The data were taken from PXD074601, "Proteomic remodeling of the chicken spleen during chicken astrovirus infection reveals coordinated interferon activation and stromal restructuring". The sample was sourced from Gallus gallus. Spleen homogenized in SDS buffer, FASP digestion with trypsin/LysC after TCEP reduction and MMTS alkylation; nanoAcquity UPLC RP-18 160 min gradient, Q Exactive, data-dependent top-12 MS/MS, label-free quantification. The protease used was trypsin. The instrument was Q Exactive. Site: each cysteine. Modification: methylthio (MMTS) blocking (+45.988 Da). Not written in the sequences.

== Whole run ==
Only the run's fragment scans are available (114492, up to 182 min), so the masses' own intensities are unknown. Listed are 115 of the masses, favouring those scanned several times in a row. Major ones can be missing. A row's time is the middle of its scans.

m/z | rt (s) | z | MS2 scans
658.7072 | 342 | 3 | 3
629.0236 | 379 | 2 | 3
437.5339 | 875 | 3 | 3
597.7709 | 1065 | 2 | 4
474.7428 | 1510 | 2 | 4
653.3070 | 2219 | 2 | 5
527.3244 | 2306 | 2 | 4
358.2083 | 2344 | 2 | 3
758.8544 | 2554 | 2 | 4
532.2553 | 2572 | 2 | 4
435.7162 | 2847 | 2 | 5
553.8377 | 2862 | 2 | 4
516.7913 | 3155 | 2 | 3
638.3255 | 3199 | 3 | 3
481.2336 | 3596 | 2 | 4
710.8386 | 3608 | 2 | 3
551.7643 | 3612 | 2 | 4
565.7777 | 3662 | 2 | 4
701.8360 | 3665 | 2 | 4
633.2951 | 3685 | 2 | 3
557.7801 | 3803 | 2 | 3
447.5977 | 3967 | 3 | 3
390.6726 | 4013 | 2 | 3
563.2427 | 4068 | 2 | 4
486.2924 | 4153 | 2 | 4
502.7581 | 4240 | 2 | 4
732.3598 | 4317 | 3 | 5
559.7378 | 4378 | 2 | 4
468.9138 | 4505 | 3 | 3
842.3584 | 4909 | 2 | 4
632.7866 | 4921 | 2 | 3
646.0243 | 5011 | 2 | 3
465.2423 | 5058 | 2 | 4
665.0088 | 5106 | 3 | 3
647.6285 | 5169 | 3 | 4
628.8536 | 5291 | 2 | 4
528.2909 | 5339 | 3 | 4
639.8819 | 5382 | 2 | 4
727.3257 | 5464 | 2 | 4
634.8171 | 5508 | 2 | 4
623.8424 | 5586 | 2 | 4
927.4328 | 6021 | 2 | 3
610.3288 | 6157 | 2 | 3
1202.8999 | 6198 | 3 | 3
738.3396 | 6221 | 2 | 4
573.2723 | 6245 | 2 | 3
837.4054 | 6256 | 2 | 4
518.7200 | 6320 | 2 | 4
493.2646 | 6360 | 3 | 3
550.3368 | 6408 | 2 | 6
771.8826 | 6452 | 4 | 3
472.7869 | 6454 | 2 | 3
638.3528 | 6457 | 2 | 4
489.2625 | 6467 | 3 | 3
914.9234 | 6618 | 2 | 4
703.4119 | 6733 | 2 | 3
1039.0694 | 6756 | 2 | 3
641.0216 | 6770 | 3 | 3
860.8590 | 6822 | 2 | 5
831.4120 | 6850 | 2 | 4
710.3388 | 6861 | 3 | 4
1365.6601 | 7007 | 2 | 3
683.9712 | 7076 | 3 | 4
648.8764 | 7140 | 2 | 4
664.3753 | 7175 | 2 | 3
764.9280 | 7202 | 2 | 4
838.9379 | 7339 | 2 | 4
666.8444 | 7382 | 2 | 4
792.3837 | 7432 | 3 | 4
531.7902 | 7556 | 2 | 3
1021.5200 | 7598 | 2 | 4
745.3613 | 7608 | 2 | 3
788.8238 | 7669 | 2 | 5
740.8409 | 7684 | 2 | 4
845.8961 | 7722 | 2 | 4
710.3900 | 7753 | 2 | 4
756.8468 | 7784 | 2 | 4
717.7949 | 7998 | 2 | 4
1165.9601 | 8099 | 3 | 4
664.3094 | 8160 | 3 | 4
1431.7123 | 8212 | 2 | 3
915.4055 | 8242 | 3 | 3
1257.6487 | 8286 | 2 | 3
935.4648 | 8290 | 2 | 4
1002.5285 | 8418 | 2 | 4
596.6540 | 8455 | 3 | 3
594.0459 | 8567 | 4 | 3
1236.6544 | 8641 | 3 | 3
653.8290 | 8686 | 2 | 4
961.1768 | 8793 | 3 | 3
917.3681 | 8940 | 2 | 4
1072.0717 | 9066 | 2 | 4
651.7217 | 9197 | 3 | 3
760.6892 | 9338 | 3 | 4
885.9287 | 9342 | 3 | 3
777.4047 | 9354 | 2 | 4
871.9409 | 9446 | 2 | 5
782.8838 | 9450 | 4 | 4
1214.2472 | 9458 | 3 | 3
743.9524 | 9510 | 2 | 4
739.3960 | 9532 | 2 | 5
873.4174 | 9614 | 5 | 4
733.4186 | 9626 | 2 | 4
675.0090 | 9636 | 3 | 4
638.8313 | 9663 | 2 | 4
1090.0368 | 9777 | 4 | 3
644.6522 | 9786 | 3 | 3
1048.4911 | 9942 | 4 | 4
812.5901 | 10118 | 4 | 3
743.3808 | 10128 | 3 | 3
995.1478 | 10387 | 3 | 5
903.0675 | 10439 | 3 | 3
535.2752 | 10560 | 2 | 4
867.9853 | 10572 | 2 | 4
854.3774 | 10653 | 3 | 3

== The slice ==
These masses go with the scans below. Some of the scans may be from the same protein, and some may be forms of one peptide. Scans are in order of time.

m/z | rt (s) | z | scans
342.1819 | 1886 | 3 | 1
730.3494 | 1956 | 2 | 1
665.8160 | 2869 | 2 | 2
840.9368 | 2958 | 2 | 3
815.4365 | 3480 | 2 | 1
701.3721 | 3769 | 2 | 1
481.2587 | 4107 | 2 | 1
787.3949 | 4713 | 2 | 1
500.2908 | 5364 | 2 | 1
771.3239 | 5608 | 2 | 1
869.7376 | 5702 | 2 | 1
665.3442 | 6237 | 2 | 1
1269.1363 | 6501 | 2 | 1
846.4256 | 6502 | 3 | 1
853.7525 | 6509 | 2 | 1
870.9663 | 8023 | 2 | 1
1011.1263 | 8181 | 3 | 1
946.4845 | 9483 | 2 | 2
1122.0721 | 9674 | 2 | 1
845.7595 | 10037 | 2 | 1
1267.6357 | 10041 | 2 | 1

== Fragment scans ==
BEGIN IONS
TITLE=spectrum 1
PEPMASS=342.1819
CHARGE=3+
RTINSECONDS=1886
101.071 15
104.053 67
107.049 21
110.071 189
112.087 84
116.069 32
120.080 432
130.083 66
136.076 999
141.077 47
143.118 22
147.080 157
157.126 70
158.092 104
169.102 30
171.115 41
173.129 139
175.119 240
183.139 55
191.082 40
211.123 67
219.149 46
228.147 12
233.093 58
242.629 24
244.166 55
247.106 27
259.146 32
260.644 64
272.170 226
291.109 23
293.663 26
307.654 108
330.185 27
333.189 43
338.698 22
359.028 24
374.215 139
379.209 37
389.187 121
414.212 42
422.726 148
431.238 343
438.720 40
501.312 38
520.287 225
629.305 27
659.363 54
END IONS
Identified fragments:
* 175.119 = y1
* 520.287 = y4
* 260.644 = y4^2+
* 338.698 = y5^2+
* 374.215 = y6^2+
* 431.238 = y7^2+
* 158.092 = y1-NH3
* 659.363 = y5-NH3
* 330.185 = y5-NH3^2+
* 422.726 = y7-NH3^2+
* 228.147 = int AR
* 112.087 = immonium R-NH3
* 120.080 = immonium F
* 136.076 = immonium Y
Top candidate: YNARPTFR
Confidence: almost certain, 99%
Not ruled out: nothing close
Source protein: Filamin (Q90WF1)

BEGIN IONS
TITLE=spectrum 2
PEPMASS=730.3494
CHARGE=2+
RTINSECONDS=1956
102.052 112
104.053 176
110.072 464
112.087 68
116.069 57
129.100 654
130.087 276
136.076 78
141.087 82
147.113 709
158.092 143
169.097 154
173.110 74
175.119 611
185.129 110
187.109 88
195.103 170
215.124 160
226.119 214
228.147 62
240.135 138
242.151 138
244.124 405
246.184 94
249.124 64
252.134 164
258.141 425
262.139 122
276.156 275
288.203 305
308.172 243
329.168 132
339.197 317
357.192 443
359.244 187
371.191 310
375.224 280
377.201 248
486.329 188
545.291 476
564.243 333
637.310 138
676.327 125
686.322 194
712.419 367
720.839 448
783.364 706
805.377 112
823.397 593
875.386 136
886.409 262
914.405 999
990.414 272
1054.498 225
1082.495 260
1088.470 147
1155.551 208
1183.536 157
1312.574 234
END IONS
Identified fragments:
* 147.113 = y1
* 276.156 = y2
* 377.201 = y3
* 545.291 = y5
* 676.327 = y6
* 805.377 = y7
* 228.147 = b2
* 357.192 = b3
* 783.364 = b7
* 914.405 = b8
* 1082.495 = b10
* 1183.536 = b11
* 1312.574 = b12
* 130.087 = y1-NH3
* 258.141 = y2-H2O
* 886.409 = a8
* 1054.498 = a10
* 1155.551 = a11
* 720.839 = parent-H2O^2+
* 104.053 = immonium M
* 112.087 = immonium R-NH3
Top candidate: AREPEAEMPATEK selected as M+1
Confidence: almost certain, 99%
Not ruled out: nothing close
Source protein: Filamin (Q90WF1)

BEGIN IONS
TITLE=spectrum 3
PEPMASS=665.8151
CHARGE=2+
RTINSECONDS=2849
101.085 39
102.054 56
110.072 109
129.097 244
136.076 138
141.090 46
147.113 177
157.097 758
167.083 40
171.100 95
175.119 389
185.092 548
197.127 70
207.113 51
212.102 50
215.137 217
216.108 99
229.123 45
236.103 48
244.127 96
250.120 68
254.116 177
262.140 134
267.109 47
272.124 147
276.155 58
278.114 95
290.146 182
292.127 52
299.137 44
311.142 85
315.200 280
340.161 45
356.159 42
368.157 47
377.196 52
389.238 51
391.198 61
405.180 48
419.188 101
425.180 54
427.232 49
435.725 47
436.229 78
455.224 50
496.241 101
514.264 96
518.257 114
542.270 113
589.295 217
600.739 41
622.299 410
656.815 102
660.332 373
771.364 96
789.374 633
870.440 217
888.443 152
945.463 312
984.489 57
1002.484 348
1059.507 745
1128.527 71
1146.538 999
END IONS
Identified fragments:
* 175.119 = y1
* 290.146 = y2
* 419.188 = y3
* 518.257 = y4
* 589.295 = y5
* 660.332 = y6
* 789.374 = y7
* 888.443 = y8
* 945.463 = y9
* 1002.484 = y10
* 1059.507 = y11
* 1146.538 = y12
* 622.299 = y13^2+
* 185.092 = b2
* 272.124 = b3
* 771.364 = y7-H2O
* 870.440 = y8-H2O
* 1128.527 = y12-H2O
* 167.083 = b2-H2O
* 254.116 = b3-H2O
* 368.157 = b5-H2O
* 425.180 = b6-H2O
* 157.097 = a2
* 244.127 = a3
* 656.815 = parent-H2O^2+
* 299.137 = int PSGG
* 356.159 = int PSGGG
* 455.224 = int PSGGGV
* 102.054 = immonium E
Top candidate: SPSGGGVEAAVEDR
Confidence: almost certain, 99%
Not ruled out: nothing close
Source protein: a variant or close relative of Filamin (Q90WF1)

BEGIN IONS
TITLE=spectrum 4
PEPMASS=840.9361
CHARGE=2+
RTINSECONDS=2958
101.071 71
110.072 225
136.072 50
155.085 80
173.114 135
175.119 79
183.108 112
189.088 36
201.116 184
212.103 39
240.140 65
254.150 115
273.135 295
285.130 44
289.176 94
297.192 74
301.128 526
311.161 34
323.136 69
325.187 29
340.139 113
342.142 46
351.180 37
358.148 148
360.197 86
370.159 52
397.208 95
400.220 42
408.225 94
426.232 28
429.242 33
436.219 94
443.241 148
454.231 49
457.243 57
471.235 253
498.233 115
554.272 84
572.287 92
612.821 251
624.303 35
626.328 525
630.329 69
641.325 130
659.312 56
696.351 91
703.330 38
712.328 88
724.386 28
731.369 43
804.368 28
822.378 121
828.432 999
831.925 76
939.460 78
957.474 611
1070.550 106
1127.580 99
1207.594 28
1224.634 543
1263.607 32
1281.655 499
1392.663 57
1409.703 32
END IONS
Identified fragments:
* 175.119 = y1
* 360.197 = y3
* 630.329 = y6
* 731.369 = y7
* 828.432 = y8
* 957.474 = y9
* 1070.550 = y10
* 1127.580 = y11
* 1224.634 = y12
* 612.821 = y12^2+
* 1281.655 = y13
* 641.325 = y13^2+
* 1409.703 = y14
* 400.220 = b4
* 457.243 = b5
* 724.386 = b8
* 939.460 = y9-H2O
* 1207.594 = y12-NH3
* 1392.663 = y14-NH3
* 696.351 = y14-H2O^2+
* 254.150 = b3-H2O
* 429.242 = a5
* 831.925 = parent-H2O^2+
* 212.103 = int GPG
* 325.187 = int GPGI
* 397.208 = int PGIE
* 101.071 = immonium Q
Top candidate: VTAQGPGIEPTGNVANR
Confidence: almost certain, 99%
Not ruled out: nothing close
Source protein: Filamin (Q90WF1)

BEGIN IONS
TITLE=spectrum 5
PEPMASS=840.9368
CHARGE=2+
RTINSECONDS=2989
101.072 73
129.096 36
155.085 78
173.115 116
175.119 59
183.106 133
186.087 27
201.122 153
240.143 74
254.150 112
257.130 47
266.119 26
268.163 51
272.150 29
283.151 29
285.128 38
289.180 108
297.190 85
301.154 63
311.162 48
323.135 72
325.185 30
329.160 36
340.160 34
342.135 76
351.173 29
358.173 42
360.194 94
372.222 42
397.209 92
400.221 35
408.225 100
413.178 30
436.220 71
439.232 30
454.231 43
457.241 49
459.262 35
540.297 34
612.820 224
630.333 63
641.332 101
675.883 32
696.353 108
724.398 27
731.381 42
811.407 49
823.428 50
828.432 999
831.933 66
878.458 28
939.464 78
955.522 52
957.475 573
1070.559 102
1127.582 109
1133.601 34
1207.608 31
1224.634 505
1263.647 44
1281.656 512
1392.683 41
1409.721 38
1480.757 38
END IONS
Same precursor as scan 4. Recurring here: that scan's y9, y10, y11, y12, y12^2+, y13, y13^2+ and y14.
Identified fragments:
* 175.119 = y1
* 630.333 = y6
* 731.381 = y7
* 828.432 = y8
* 957.475 = y9
* 1070.559 = y10
* 1127.582 = y11
* 1224.634 = y12
* 612.820 = y12^2+
* 1281.656 = y13
* 641.332 = y13^2+
* 1409.721 = y14
* 1480.757 = y15
* 201.122 = b2
* 400.221 = b4
* 457.241 = b5
* 724.398 = b8
* 811.407 = y8-NH3
* 939.464 = y9-H2O
* 1207.608 = y12-NH3
* 1263.647 = y13-H2O
* 1392.683 = y14-NH3
* 696.353 = y14-H2O^2+
* 254.150 = b3-H2O
* 439.232 = b5-H2O
* 372.222 = a4
* 831.933 = parent-H2O^2+
* 186.087 = int QG
* 325.185 = int GPGI
* 340.160 = int QGPG
* 358.173 = int TAQG
* 397.209 = int PGIE
* 101.072 = immonium Q
Top candidate: VTAQGPGIEPTGNVANR
Confidence: almost certain, 99%
Not ruled out: nothing close
Source protein: Filamin (Q90WF1)

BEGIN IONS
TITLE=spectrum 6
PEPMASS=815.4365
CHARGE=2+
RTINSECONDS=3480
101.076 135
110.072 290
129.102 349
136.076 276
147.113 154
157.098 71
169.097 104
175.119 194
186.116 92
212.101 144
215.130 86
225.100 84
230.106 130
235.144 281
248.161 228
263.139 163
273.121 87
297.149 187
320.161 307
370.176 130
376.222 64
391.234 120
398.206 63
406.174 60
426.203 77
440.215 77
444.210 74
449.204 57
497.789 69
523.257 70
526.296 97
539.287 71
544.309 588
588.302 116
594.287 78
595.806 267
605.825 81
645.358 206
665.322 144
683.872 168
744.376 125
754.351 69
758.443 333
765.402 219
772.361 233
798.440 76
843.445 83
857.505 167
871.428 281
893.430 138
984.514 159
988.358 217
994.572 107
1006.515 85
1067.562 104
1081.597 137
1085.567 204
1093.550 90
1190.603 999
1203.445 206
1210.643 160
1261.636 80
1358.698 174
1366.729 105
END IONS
Identified fragments:
* 147.113 = y1
* 248.161 = y2
* 376.222 = y3
* 544.309 = y5
* 645.358 = y6
* 758.443 = y7
* 857.505 = y8
* 994.572 = y9
* 497.789 = y9^2+
* 1081.597 = y10
* 1210.643 = y11
* 605.825 = y11^2+
* 1366.729 = y13
* 683.872 = y13^2+
* 765.402 = y14^2+
* 263.139 = b2
* 320.161 = b3
* 772.361 = b7
* 871.428 = b8
* 984.514 = b9
* 1085.567 = b10
* 129.102 = y1-H2O
* 526.296 = y5-H2O
* 754.351 = b7-H2O
* 1067.562 = b10-H2O
* 235.144 = a2
* 157.098 = int GV
* 169.097 = int PA
* 225.100 = int SH
* 398.206 = int TPAQ
* 449.204 = int YGVE
* 110.072 = immonium H
* 136.076 = immonium Y
Top candidate: VYGVESHVLTPAQTK selected as M+1
Confidence: almost certain, 99%
Not ruled out: nothing close
Source protein: Sarcosine dehydrogenase, mitochondrial (SARDH, A0A8V1AFU8)

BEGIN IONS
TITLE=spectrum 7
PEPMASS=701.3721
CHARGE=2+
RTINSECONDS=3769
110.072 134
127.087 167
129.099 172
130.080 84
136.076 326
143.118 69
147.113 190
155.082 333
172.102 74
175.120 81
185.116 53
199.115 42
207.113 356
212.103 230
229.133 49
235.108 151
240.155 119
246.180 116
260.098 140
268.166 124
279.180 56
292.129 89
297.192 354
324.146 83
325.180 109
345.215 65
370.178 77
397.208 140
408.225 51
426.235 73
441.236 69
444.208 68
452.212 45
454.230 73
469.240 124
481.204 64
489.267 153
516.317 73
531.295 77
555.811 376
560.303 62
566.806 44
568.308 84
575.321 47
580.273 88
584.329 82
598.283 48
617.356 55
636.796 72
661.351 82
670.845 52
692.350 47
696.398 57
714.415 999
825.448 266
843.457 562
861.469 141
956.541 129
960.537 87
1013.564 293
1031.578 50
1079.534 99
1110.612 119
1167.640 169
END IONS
Identified fragments:
* 147.113 = y1
* 246.180 = y2
* 516.317 = y5
* 714.415 = y7
* 843.457 = y8
* 956.541 = y9
* 1013.564 = y10
* 1110.612 = y11
* 555.811 = y11^2+
* 1167.640 = y12
* 235.108 = b2
* 292.129 = b3
* 696.398 = y7-H2O
* 825.448 = y8-H2O
* 575.321 = y12-H2O^2+
* 207.113 = a2
* 127.087 = int GP-CO
* 155.082 = int GP
* 212.103 = int GPG
* 268.166 = int PGI
* 397.208 = int PGIE
* 441.236 = int IEPT
* 469.240 = int PTGNV
* 568.308 = int PTGNVV
* 136.076 = immonium Y
Top candidate: AYGPGIEPTGNVVK
Confidence: almost certain, 99%
Not ruled out: nothing close
Source protein: Filamin (Q90WF1)

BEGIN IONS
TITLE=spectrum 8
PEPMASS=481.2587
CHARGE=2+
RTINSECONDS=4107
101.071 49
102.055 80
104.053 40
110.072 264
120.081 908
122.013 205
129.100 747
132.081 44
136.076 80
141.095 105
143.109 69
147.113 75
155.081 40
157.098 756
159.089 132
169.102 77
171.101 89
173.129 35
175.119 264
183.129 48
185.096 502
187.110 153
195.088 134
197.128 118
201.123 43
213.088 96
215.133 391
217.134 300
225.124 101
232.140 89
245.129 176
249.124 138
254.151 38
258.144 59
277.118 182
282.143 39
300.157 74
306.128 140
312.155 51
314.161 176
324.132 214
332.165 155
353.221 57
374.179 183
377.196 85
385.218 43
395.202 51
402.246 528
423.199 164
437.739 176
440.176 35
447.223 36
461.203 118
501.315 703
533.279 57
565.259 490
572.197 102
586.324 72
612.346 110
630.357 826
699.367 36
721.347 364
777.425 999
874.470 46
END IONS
Identified fragments:
* 175.119 = y1
* 232.140 = y2
* 402.246 = y4
* 501.315 = y5
* 630.357 = y6
* 777.425 = y7
* 874.470 = y8
* 437.739 = y8^2+
* 461.203 = b4
* 385.218 = y4-NH3
* 612.346 = y6-H2O
* 157.098 = a2
* 217.134 = int PF-CO
* 245.129 = int PF
* 249.124 = int FE-CO
* 277.118 = int FE
* 447.223 = int FEVA
* 102.055 = immonium E
* 120.081 = immonium F
Top candidate: SPFEVAVGR
Confidence: almost certain, 99%
Not ruled out: nothing close
Source protein: Filamin (Q90WF1)
Likely also present: ELGVGMAMR [z=2] - b3 300.157, y3 377.196, y5 565.259, y7 721.347

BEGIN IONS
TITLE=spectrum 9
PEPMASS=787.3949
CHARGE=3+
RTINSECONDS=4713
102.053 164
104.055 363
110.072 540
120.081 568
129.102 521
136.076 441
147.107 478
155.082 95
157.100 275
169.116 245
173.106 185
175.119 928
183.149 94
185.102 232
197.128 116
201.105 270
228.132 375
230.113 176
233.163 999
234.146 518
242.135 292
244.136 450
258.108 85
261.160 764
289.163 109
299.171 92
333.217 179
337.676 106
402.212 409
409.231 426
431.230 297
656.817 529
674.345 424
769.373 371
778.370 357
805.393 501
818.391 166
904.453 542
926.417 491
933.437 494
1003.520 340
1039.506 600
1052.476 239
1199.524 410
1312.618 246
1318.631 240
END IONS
Identified fragments: no ion series assigned
Top candidate: unassigned

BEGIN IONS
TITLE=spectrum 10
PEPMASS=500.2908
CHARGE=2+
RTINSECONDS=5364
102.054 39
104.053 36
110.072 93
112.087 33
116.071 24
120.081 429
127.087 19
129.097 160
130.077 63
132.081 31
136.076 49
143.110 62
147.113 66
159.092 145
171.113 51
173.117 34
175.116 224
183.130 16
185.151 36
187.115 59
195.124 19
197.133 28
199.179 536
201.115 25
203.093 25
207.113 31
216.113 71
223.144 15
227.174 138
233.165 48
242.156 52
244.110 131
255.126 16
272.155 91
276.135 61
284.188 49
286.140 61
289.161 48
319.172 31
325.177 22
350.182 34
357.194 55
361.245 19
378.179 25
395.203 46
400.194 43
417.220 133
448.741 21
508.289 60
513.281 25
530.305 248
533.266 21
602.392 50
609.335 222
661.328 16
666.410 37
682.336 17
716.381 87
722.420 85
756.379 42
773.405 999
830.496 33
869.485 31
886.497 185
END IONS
Identified fragments:
* 175.116 = y1
* 289.161 = y2
* 417.220 = y3
* 530.305 = y4
* 716.381 = y5
* 773.405 = y6
* 886.497 = y7
* 227.174 = b2
* 400.194 = y3-NH3
* 513.281 = y4-NH3
* 350.182 = y5-NH3^2+
* 756.379 = y6-NH3
* 199.179 = a2
* 171.113 = int LG
* 357.194 = int LGW
* 112.087 = immonium R-NH3
* 159.092 = immonium W
Top candidate: LLGWIQNR
Confidence: almost certain, 99%
Not ruled out: nothing close
Source protein: Filamin (Q90WF1)

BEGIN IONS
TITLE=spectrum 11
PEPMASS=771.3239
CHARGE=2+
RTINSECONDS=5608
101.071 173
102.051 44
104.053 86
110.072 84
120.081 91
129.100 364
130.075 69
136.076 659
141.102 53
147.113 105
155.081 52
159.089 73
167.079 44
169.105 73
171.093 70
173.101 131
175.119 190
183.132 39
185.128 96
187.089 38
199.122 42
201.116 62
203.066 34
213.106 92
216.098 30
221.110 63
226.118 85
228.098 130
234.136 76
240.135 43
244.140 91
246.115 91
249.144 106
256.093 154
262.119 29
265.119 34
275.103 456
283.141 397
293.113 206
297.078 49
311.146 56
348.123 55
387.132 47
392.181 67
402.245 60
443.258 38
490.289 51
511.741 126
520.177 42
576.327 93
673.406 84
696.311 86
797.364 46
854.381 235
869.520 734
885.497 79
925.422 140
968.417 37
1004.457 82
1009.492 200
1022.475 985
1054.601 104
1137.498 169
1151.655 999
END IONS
Identified fragments:
* 175.119 = y1
* 696.311 = y6
* 797.364 = y7
* 854.381 = y8
* 925.422 = y9
* 1022.475 = y10
* 511.741 = y10^2+
* 1137.498 = y11
* 520.177 = b5
* 443.258 = y4-NH3
* 1004.457 = y10-H2O
* 256.093 = b3-H2O
* 387.132 = b4-H2O
* 226.118 = int PAG
* 348.123 = int TMD
* 104.053 = immonium M
Top candidate: DGTMDPAGTCSTLAR
Confidence: almost certain, 99%
Not ruled out: nothing close
Source protein: Sarcosine dehydrogenase, mitochondrial (SARDH, A0A8V1AFU8)

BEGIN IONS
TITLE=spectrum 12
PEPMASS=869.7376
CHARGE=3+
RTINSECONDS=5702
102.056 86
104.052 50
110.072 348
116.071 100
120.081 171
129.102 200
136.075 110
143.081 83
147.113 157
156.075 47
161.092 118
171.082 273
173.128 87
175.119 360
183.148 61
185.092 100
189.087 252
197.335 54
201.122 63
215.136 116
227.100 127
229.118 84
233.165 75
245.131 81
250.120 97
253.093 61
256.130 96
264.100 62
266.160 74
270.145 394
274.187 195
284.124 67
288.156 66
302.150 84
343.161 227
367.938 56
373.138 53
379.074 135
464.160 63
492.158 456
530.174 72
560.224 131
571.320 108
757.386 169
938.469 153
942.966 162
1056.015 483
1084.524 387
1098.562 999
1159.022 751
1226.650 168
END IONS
Identified fragments:
* 175.119 = y1
* 274.187 = y2
* 571.320 = y5
* 757.386 = y7
* 1098.562 = y10
* 1226.650 = y11
* 942.966 = y17^2+
* 1056.015 = y19^2+
* 1084.524 = y20^2+
* 1159.022 = y21^2+
* 189.087 = b2
* 288.156 = b3
* 270.145 = b3-H2O
* 161.092 = a2
* 173.128 = int TV-CO
* 201.122 = int TV
* 229.118 = int EV
* 245.131 = int LM
* 253.093 = int DH
* 266.160 = int HK
* 284.124 = int GPE
* 102.056 = immonium E
* 104.052 = immonium M
* 110.072 = immonium H
* 120.081 = immonium F
Top candidate: STVCGPESFTADHKPLMGEAPEVR selected as M+3
Confidence: highly likely, 90%
Not ruled out: nothing close
Source protein: Sarcosine dehydrogenase, mitochondrial (SARDH, A0A8V1AFU8)

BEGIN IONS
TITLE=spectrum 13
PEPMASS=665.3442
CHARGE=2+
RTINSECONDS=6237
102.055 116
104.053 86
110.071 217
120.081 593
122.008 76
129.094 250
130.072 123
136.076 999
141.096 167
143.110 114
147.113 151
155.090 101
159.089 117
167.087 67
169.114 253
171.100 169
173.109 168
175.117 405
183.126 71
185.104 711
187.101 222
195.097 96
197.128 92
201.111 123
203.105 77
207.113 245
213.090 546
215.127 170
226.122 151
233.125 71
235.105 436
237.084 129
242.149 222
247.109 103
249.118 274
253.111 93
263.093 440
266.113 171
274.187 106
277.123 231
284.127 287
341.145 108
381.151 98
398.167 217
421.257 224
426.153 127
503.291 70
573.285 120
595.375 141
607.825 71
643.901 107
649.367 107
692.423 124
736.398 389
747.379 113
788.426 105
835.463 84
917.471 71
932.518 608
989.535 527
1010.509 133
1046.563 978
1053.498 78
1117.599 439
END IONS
Identified fragments:
* 175.117 = y1
* 274.187 = y2
* 421.257 = y3
* 649.367 = y5
* 736.398 = y6
* 835.463 = y7
* 932.518 = y8
* 989.535 = y9
* 1046.563 = y10
* 1117.599 = y11
* 607.825 = y12^2+
* 213.090 = b2
* 284.127 = b3
* 341.145 = b4
* 398.167 = b5
* 266.113 = b3-H2O
* 197.128 = int PV
* 120.081 = immonium F
Top candidate: DPAGGPVSLDFVR
Confidence: almost certain, 99%
Not ruled out: nothing close
Source protein: Sarcosine dehydrogenase, mitochondrial (SARDH, A0A8V1AFU8)

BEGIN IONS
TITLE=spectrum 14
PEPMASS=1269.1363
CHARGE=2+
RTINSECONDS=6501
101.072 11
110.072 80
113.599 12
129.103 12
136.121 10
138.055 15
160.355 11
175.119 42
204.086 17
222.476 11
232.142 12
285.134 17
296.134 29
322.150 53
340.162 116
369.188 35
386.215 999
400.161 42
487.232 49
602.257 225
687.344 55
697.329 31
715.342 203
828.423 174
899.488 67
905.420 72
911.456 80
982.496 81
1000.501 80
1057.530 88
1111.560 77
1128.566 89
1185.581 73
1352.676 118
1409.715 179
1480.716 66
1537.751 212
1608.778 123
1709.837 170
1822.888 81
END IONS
Identified fragments:
* 175.119 = y1
* 232.142 = y2
* 386.215 = y4
* 899.488 = y9
* 1111.560 = y11
* 1352.676 = y14
* 1409.715 = y15
* 1480.716 = y16
* 1537.751 = y17
* 1608.778 = y18
* 1709.837 = y19
* 340.162 = b3
* 487.232 = b4
* 602.257 = b5
* 715.342 = b6
* 828.423 = b7
* 1000.501 = b9
* 1057.530 = b10
* 1128.566 = b11
* 1185.581 = b12
* 369.188 = y4-NH3
* 322.150 = b3-H2O
* 697.329 = b6-H2O
* 911.456 = b8-H2O
* 982.496 = b9-H2O
* 687.344 = a6
* 285.134 = int HF
* 400.161 = int HFD
* 110.072 = immonium H
Top candidate: TTHFDILTAGAGPGSPDVVVTDPGGR
Confidence: almost certain, 99%
Not ruled out: nothing close
Source protein: Filamin (Q90WF1)

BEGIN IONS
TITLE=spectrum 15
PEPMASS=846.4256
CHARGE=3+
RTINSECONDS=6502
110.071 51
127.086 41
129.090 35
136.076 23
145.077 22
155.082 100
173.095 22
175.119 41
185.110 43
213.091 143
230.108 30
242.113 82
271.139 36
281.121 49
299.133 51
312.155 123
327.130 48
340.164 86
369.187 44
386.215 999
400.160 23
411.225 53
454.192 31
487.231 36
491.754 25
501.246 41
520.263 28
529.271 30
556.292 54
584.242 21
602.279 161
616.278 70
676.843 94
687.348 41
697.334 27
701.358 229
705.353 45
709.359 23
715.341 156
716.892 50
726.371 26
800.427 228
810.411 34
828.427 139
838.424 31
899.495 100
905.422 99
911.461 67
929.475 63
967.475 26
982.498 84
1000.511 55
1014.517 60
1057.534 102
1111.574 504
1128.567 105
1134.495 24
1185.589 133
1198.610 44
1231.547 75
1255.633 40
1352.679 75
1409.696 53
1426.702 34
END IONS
The same neutral mass as scan 14, at another charge and at about the same time. The peaks in common include that scan's b11, b12, y1, y4, y9, y11, y14 and y15.
Identified fragments:
* 175.119 = y1
* 386.215 = y4
* 501.246 = y5
* 701.358 = y7
* 800.427 = y8
* 899.495 = y9
* 1014.517 = y10
* 1111.574 = y11
* 556.292 = y11^2+
* 1198.610 = y12
* 1255.633 = y13
* 1352.679 = y14
* 676.843 = y14^2+
* 1409.696 = y15
* 705.353 = y15^2+
* 340.164 = b3
* 487.231 = b4
* 715.341 = b6
* 828.427 = b7
* 929.475 = b8
* 1000.511 = b9
* 1057.534 = b10
* 529.271 = b10^2+
* 1128.567 = b11
* 1185.589 = b12
* 1426.702 = b15
* 369.187 = y4-NH3
* 584.242 = b5-H2O
* 697.334 = b6-H2O
* 810.411 = b7-H2O
* 911.461 = b8-H2O
* 982.498 = b9-H2O
* 491.754 = b9-H2O^2+
* 520.263 = b10-H2O^2+
* 687.348 = a6
* 127.086 = int GP-CO
* 155.082 = int GP
* 242.113 = int PGS
* 299.133 = int GPGS
* 312.155 = int PDV
* 327.130 = int DPGG
* 400.160 = int HFD
* 411.225 = int PDVV
* 454.192 = int PGSPD
* 110.071 = immonium H
Top candidate: TTHFDILTAGAGPGSPDVVVTDPGGR
Confidence: almost certain, 99%
Not ruled out: nothing close
Source protein: Filamin (Q90WF1)

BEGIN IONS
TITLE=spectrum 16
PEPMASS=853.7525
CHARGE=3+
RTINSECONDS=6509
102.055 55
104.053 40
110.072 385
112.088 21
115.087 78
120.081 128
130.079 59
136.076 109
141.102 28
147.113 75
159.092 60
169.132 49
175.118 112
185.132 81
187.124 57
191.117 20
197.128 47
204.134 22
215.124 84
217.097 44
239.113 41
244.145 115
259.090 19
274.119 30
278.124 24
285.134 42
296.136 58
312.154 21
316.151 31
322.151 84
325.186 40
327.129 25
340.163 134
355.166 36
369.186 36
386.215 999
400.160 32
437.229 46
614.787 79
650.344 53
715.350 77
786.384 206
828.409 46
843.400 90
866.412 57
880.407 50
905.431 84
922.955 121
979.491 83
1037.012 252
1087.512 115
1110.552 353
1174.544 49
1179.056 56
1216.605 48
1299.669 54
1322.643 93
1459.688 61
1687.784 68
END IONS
Identified fragments:
* 175.118 = y1
* 386.215 = y4
* 866.412 = y19^2+
* 922.955 = y20^2+
* 1037.012 = y22^2+
* 1110.552 = y23^2+
* 1179.056 = y24^2+
* 786.384 = y24^3+
* 340.163 = b3
* 715.350 = b6
* 828.409 = b7
* 880.407 = b18^2+
* 979.491 = b20^2+
* 1087.512 = b22^2+
* 369.186 = y4-NH3
* 322.151 = b3-H2O
* 239.113 = int TH
* 285.134 = int HF
* 316.151 = int VTD
* 327.129 = int DPGG
* 400.160 = int HFD
* 110.072 = immonium H
* 120.081 = immonium F
Top candidate: TTHFDILTAGAGPGSPDVVVTDPGGR with a sodium ion in place of a proton (+21.982 Da); the site is not settled
Confidence: about even, 40%
Not ruled out: nothing close
Source protein: Filamin (Q90WF1), if the peptide is right

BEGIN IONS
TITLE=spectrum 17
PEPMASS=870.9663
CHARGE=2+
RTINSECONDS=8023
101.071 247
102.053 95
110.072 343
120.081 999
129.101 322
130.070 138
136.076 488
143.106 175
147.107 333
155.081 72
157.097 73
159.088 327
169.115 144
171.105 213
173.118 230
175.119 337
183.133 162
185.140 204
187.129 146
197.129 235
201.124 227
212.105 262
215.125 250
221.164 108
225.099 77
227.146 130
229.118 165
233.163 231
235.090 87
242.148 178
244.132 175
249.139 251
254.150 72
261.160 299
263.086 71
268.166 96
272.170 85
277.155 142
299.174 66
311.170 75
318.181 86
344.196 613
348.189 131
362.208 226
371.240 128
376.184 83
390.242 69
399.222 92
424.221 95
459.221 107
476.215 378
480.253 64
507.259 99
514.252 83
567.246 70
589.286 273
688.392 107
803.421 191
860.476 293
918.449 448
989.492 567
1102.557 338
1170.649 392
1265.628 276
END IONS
Identified fragments:
* 175.119 = y1
* 272.170 = y2
* 371.240 = y3
* 201.124 = b2
* 348.189 = b3
* 803.421 = b8
* 989.492 = b9
* 399.222 = int VGEL
* 110.072 = immonium H
* 120.081 = immonium F
* 159.088 = immonium W
Top candidate: LSFVGELGWELHVPR selected as M+2
Confidence: about even, 60%
Not ruled out: nothing close
Source protein: Sarcosine dehydrogenase, mitochondrial (SARDH, A0A8V1AFU8), if the peptide is right

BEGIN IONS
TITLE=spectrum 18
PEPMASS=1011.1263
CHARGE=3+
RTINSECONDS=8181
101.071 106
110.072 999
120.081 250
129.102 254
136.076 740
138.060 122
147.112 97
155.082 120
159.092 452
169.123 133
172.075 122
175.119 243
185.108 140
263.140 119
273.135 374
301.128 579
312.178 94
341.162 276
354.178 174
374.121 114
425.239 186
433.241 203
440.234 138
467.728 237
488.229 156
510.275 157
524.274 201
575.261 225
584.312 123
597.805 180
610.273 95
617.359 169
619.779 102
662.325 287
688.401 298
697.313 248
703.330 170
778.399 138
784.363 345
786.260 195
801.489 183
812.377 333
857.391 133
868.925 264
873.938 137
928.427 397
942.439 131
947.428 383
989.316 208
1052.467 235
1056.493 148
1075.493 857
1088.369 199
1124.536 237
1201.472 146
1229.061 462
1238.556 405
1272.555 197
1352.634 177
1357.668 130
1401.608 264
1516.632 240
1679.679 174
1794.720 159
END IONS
Identified fragments:
* 175.119 = y1
* 312.178 = y2
* 440.234 = y3
* 784.363 = y6
* 947.428 = y7
* 1075.493 = y9
* 1238.556 = y10
* 619.779 = y10^2+
* 1401.608 = y11
* 1516.632 = y12
* 1679.679 = y13
* 1794.720 = y14
* 1052.467 = y17^2+
* 1229.061 = y22^2+
* 1272.555 = y23^2+
* 155.082 = b2
* 341.162 = b3
* 488.229 = b4
* 575.261 = b5
* 857.391 = b9
* 928.427 = b10
* 1124.536 = b12
* 354.178 = int PGGAA
* 425.239 = int PVLD
* 703.330 = int PVLDYD
* 101.071 = immonium Q
* 110.072 = immonium H
* 120.081 = immonium F
* 136.076 = immonium Y
* 159.092 = immonium W
Top candidate: PGWFSPGGAAPVLDYDYYGAYSQEQHR
Confidence: almost certain, 99%
Not ruled out: nothing close
Source protein: Sarcosine dehydrogenase, mitochondrial (SARDH, A0A8V1AFU8)

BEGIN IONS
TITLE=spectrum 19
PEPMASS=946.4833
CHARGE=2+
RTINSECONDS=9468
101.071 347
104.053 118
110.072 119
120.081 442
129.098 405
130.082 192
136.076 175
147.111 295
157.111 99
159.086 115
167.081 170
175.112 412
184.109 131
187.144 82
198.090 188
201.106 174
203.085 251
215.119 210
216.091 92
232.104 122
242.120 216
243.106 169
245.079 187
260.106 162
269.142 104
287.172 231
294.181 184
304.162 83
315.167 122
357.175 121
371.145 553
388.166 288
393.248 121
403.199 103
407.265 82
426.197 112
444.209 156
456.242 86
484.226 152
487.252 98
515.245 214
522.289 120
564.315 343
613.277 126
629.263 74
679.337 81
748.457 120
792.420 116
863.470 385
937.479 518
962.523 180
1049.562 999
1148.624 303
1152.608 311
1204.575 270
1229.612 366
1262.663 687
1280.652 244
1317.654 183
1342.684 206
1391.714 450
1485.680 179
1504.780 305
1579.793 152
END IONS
Identified fragments:
* 304.162 = y2
* 564.315 = y4
* 679.337 = y5
* 792.420 = y6
* 863.470 = y7
* 962.523 = y8
* 1049.562 = y9
* 1148.624 = y10
* 1262.663 = y11
* 1391.714 = y12
* 1504.780 = y13
* 260.106 = b2
* 388.166 = b3
* 371.145 = b3-NH3
* 484.226 = b4-NH3
* 613.277 = b5-NH3
* 101.071 = a1
* 937.479 = parent-H2O^2+
* 357.175 = int LEN
* 456.242 = int LENV
* 104.053 = immonium M
* 120.081 = immonium F
Top candidate: QMQLENVSVALDFLER
Confidence: almost certain, 99%
Not ruled out: nothing close
Source protein: Filamin (Q90WF1)

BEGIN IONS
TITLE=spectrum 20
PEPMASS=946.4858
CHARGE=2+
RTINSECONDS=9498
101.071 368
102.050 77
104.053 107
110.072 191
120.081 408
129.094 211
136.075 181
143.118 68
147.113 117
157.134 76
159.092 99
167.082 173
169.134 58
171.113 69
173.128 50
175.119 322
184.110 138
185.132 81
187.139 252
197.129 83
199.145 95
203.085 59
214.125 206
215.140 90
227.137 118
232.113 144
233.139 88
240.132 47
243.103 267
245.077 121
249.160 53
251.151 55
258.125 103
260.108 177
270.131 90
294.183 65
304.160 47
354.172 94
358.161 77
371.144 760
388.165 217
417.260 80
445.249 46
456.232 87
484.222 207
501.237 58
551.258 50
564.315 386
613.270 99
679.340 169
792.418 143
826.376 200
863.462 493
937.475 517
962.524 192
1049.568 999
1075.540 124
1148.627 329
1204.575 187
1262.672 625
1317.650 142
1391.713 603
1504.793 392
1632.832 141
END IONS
The same precursor as scan 19. The peaks in common include that scan's y6, y7, y8, y9, y10, y11, y12 and y13.
Identified fragments:
* 175.119 = y1
* 304.160 = y2
* 564.315 = y4
* 679.340 = y5
* 792.418 = y6
* 863.462 = y7
* 962.524 = y8
* 1049.568 = y9
* 1148.627 = y10
* 1262.672 = y11
* 1391.713 = y12
* 1504.793 = y13
* 1632.832 = y14
* 260.108 = b2
* 388.165 = b3
* 371.144 = b3-NH3
* 484.222 = b4-NH3
* 613.270 = b5-NH3
* 826.376 = b7-NH3
* 101.071 = a1
* 232.113 = a2
* 937.475 = parent-H2O^2+
* 143.118 = int VA-CO
* 171.113 = int VA
* 104.053 = immonium M
* 120.081 = immonium F
Top candidate: QMQLENVSVALDFLER
Confidence: almost certain, 99%
Not ruled out: nothing close
Source protein: Filamin (Q90WF1)

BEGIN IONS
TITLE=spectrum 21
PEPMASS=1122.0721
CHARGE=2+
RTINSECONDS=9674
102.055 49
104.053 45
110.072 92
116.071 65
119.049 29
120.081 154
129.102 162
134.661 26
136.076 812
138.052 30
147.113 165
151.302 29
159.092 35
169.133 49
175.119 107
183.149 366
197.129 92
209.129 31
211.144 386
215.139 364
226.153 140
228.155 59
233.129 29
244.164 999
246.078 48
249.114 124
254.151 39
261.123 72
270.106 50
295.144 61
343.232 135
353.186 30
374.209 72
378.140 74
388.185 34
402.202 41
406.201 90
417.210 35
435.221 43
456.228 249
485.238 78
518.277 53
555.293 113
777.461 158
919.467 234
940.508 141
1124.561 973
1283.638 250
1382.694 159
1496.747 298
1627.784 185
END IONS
Identified fragments:
* 147.113 = y1
* 244.164 = y2
* 343.232 = y3
* 777.461 = y7
* 940.508 = y8
* 1283.638 = y11
* 1382.694 = y12
* 1496.747 = y13
* 1627.784 = y14
* 919.467 = y16^2+
* 406.201 = b3
* 129.102 = y1-H2O
* 226.153 = y2-H2O
* 388.185 = b3-H2O
* 485.238 = b4-H2O
* 102.055 = a1
* 215.139 = a2
* 169.133 = int VP-CO
* 183.149 = int PL-CO
* 197.129 = int VP
* 211.144 = int PL
* 233.129 = int YP-CO
* 261.123 = int YP
* 435.221 = int LYGT
* 456.228 = int PLMN
* 555.293 = int PLMNV
* 104.053 = immonium M
* 136.076 = immonium Y
Top candidate: ELYPLMNVDDLYGTLYVPK
Confidence: almost certain, 99%
Not ruled out: nothing close
Source protein: Sarcosine dehydrogenase, mitochondrial (SARDH, A0A8V1AFU8)

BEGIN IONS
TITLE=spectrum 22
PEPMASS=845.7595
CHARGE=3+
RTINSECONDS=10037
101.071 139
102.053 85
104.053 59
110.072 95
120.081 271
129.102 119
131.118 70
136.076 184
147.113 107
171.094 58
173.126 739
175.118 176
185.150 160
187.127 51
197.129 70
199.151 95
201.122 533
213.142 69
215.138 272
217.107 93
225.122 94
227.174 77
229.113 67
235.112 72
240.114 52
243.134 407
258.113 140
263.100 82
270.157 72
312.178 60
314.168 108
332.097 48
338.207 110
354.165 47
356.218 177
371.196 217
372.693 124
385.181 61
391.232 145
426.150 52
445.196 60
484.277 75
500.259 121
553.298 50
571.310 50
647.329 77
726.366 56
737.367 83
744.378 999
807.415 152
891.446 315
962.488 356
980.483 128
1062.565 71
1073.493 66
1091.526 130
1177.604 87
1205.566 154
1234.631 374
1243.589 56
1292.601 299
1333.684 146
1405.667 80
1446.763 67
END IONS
Identified fragments:
* 175.118 = y1
* 312.178 = y2
* 500.259 = y4
* 647.329 = y5
* 744.378 = y6
* 372.693 = y6^2+
* 891.446 = y7
* 962.488 = y8
* 1091.526 = y9
* 1205.566 = y10
* 1292.601 = y11
* 1405.667 = y12
* 201.122 = b2
* 571.310 = b5
* 726.366 = y6-H2O
* 553.298 = b5-H2O
* 173.126 = a2
* 215.138 = int EL-CO
* 225.122 = int EL-H2O
* 227.174 = int LL
* 243.134 = int EL
* 338.207 = int ELL-H2O
* 356.218 = int ELL
* 484.277 = int LQEL
* 101.071 = immonium Q
* 110.072 = immonium H
* 120.081 = immonium F
Top candidate: TVLQELLDTDLSNEAFPFSTHR selected as M+2
Confidence: almost certain, 99%
Not ruled out: nothing close
Source protein: Sarcosine dehydrogenase, mitochondrial (SARDH, A0A8V1AFU8)

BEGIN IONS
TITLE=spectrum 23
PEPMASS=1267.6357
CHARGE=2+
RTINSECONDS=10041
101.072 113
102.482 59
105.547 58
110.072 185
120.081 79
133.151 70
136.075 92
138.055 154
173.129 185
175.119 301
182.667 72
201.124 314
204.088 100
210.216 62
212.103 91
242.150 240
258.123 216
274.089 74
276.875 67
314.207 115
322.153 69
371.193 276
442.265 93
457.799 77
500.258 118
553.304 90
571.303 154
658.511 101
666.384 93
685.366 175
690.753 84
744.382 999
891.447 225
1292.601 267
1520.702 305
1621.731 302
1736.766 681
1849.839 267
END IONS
Identified fragments:
* 175.119 = y1
* 500.258 = y4
* 744.382 = y6
* 891.447 = y7
* 1292.601 = y11
* 1520.702 = y13
* 1621.731 = y14
* 1736.766 = y15
* 1849.839 = y16
* 201.124 = b2
* 314.207 = b3
* 442.265 = b4
* 571.303 = b5
* 553.304 = b5-H2O
* 666.384 = b6-H2O
* 173.129 = a2
* 242.150 = int LQ
* 371.193 = int LQE
* 101.072 = immonium Q
* 110.072 = immonium H
* 120.081 = immonium F
Top candidate: TVLQELLDTDLSNEAFPFSTHR selected as M+1
Confidence: almost certain, 99%
Not ruled out: nothing close
Source protein: Sarcosine dehydrogenase, mitochondrial (SARDH, A0A8V1AFU8)

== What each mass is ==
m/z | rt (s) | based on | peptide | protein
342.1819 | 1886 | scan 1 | YNARPTFR | Filamin (Q90WF1)
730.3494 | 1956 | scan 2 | AREPEAEMPATEK selected as M+1 | Filamin (Q90WF1)
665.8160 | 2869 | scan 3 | SPSGGGVEAAVEDR | a variant or close relative of Filamin (Q90WF1)
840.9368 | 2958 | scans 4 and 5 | VTAQGPGIEPTGNVANR | Filamin (Q90WF1)
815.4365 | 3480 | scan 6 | VYGVESHVLTPAQTK selected as M+1 | SARDH
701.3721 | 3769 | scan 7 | AYGPGIEPTGNVVK | Filamin (Q90WF1)
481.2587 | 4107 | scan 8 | SPFEVAVGR | Filamin (Q90WF1)
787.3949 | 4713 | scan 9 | unlabelled | -
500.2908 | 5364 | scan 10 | LLGWIQNR | Filamin (Q90WF1)
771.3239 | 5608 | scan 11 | DGTMDPAGTCSTLAR | SARDH
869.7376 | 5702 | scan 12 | STVCGPESFTADHKPLMGEAPEVR selected as M+3 | SARDH
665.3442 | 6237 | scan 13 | DPAGGPVSLDFVR | SARDH
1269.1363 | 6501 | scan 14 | TTHFDILTAGAGPGSPDVVVTDPGGR | Filamin (Q90WF1)
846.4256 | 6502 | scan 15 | TTHFDILTAGAGPGSPDVVVTDPGGR | Filamin (Q90WF1)
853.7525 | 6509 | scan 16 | TTHFDILTAGAGPGSPDVVVTDPGGR with a sodium ion in place of a proton (+21.982 Da) (unlocalised) (only a guess) | Filamin (Q90WF1), if the peptide is right
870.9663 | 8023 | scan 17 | LSFVGELGWELHVPR selected as M+2 (uncertain) | SARDH, if the peptide is right
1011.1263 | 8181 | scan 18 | PGWFSPGGAAPVLDYDYYGAYSQEQHR | SARDH
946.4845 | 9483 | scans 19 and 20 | QMQLENVSVALDFLER | Filamin (Q90WF1)
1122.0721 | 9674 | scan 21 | ELYPLMNVDDLYGTLYVPK | SARDH
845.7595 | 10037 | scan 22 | TVLQELLDTDLSNEAFPFSTHR selected as M+2 | SARDH
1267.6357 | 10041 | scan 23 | TVLQELLDTDLSNEAFPFSTHR selected as M+1 | SARDH

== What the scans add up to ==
- Scans 1, 2, 3, 4, 5, 7, 8, 10, 14, 15, 19 and 20: 9 peptides of Filamin (Q90WF1) or of its close relatives. Scan 16 may belong here too.
- Scans 6, 11, 12, 13, 18, 21, 22 and 23: 7 peptides of Sarcosine dehydrogenase, mitochondrial (SARDH, A0A8V1AFU8). These scans cover residues 440-488, 644-667, 774-800, 958-979 and 1138-1150 of its 1184 residues. Scan 17 may belong here too.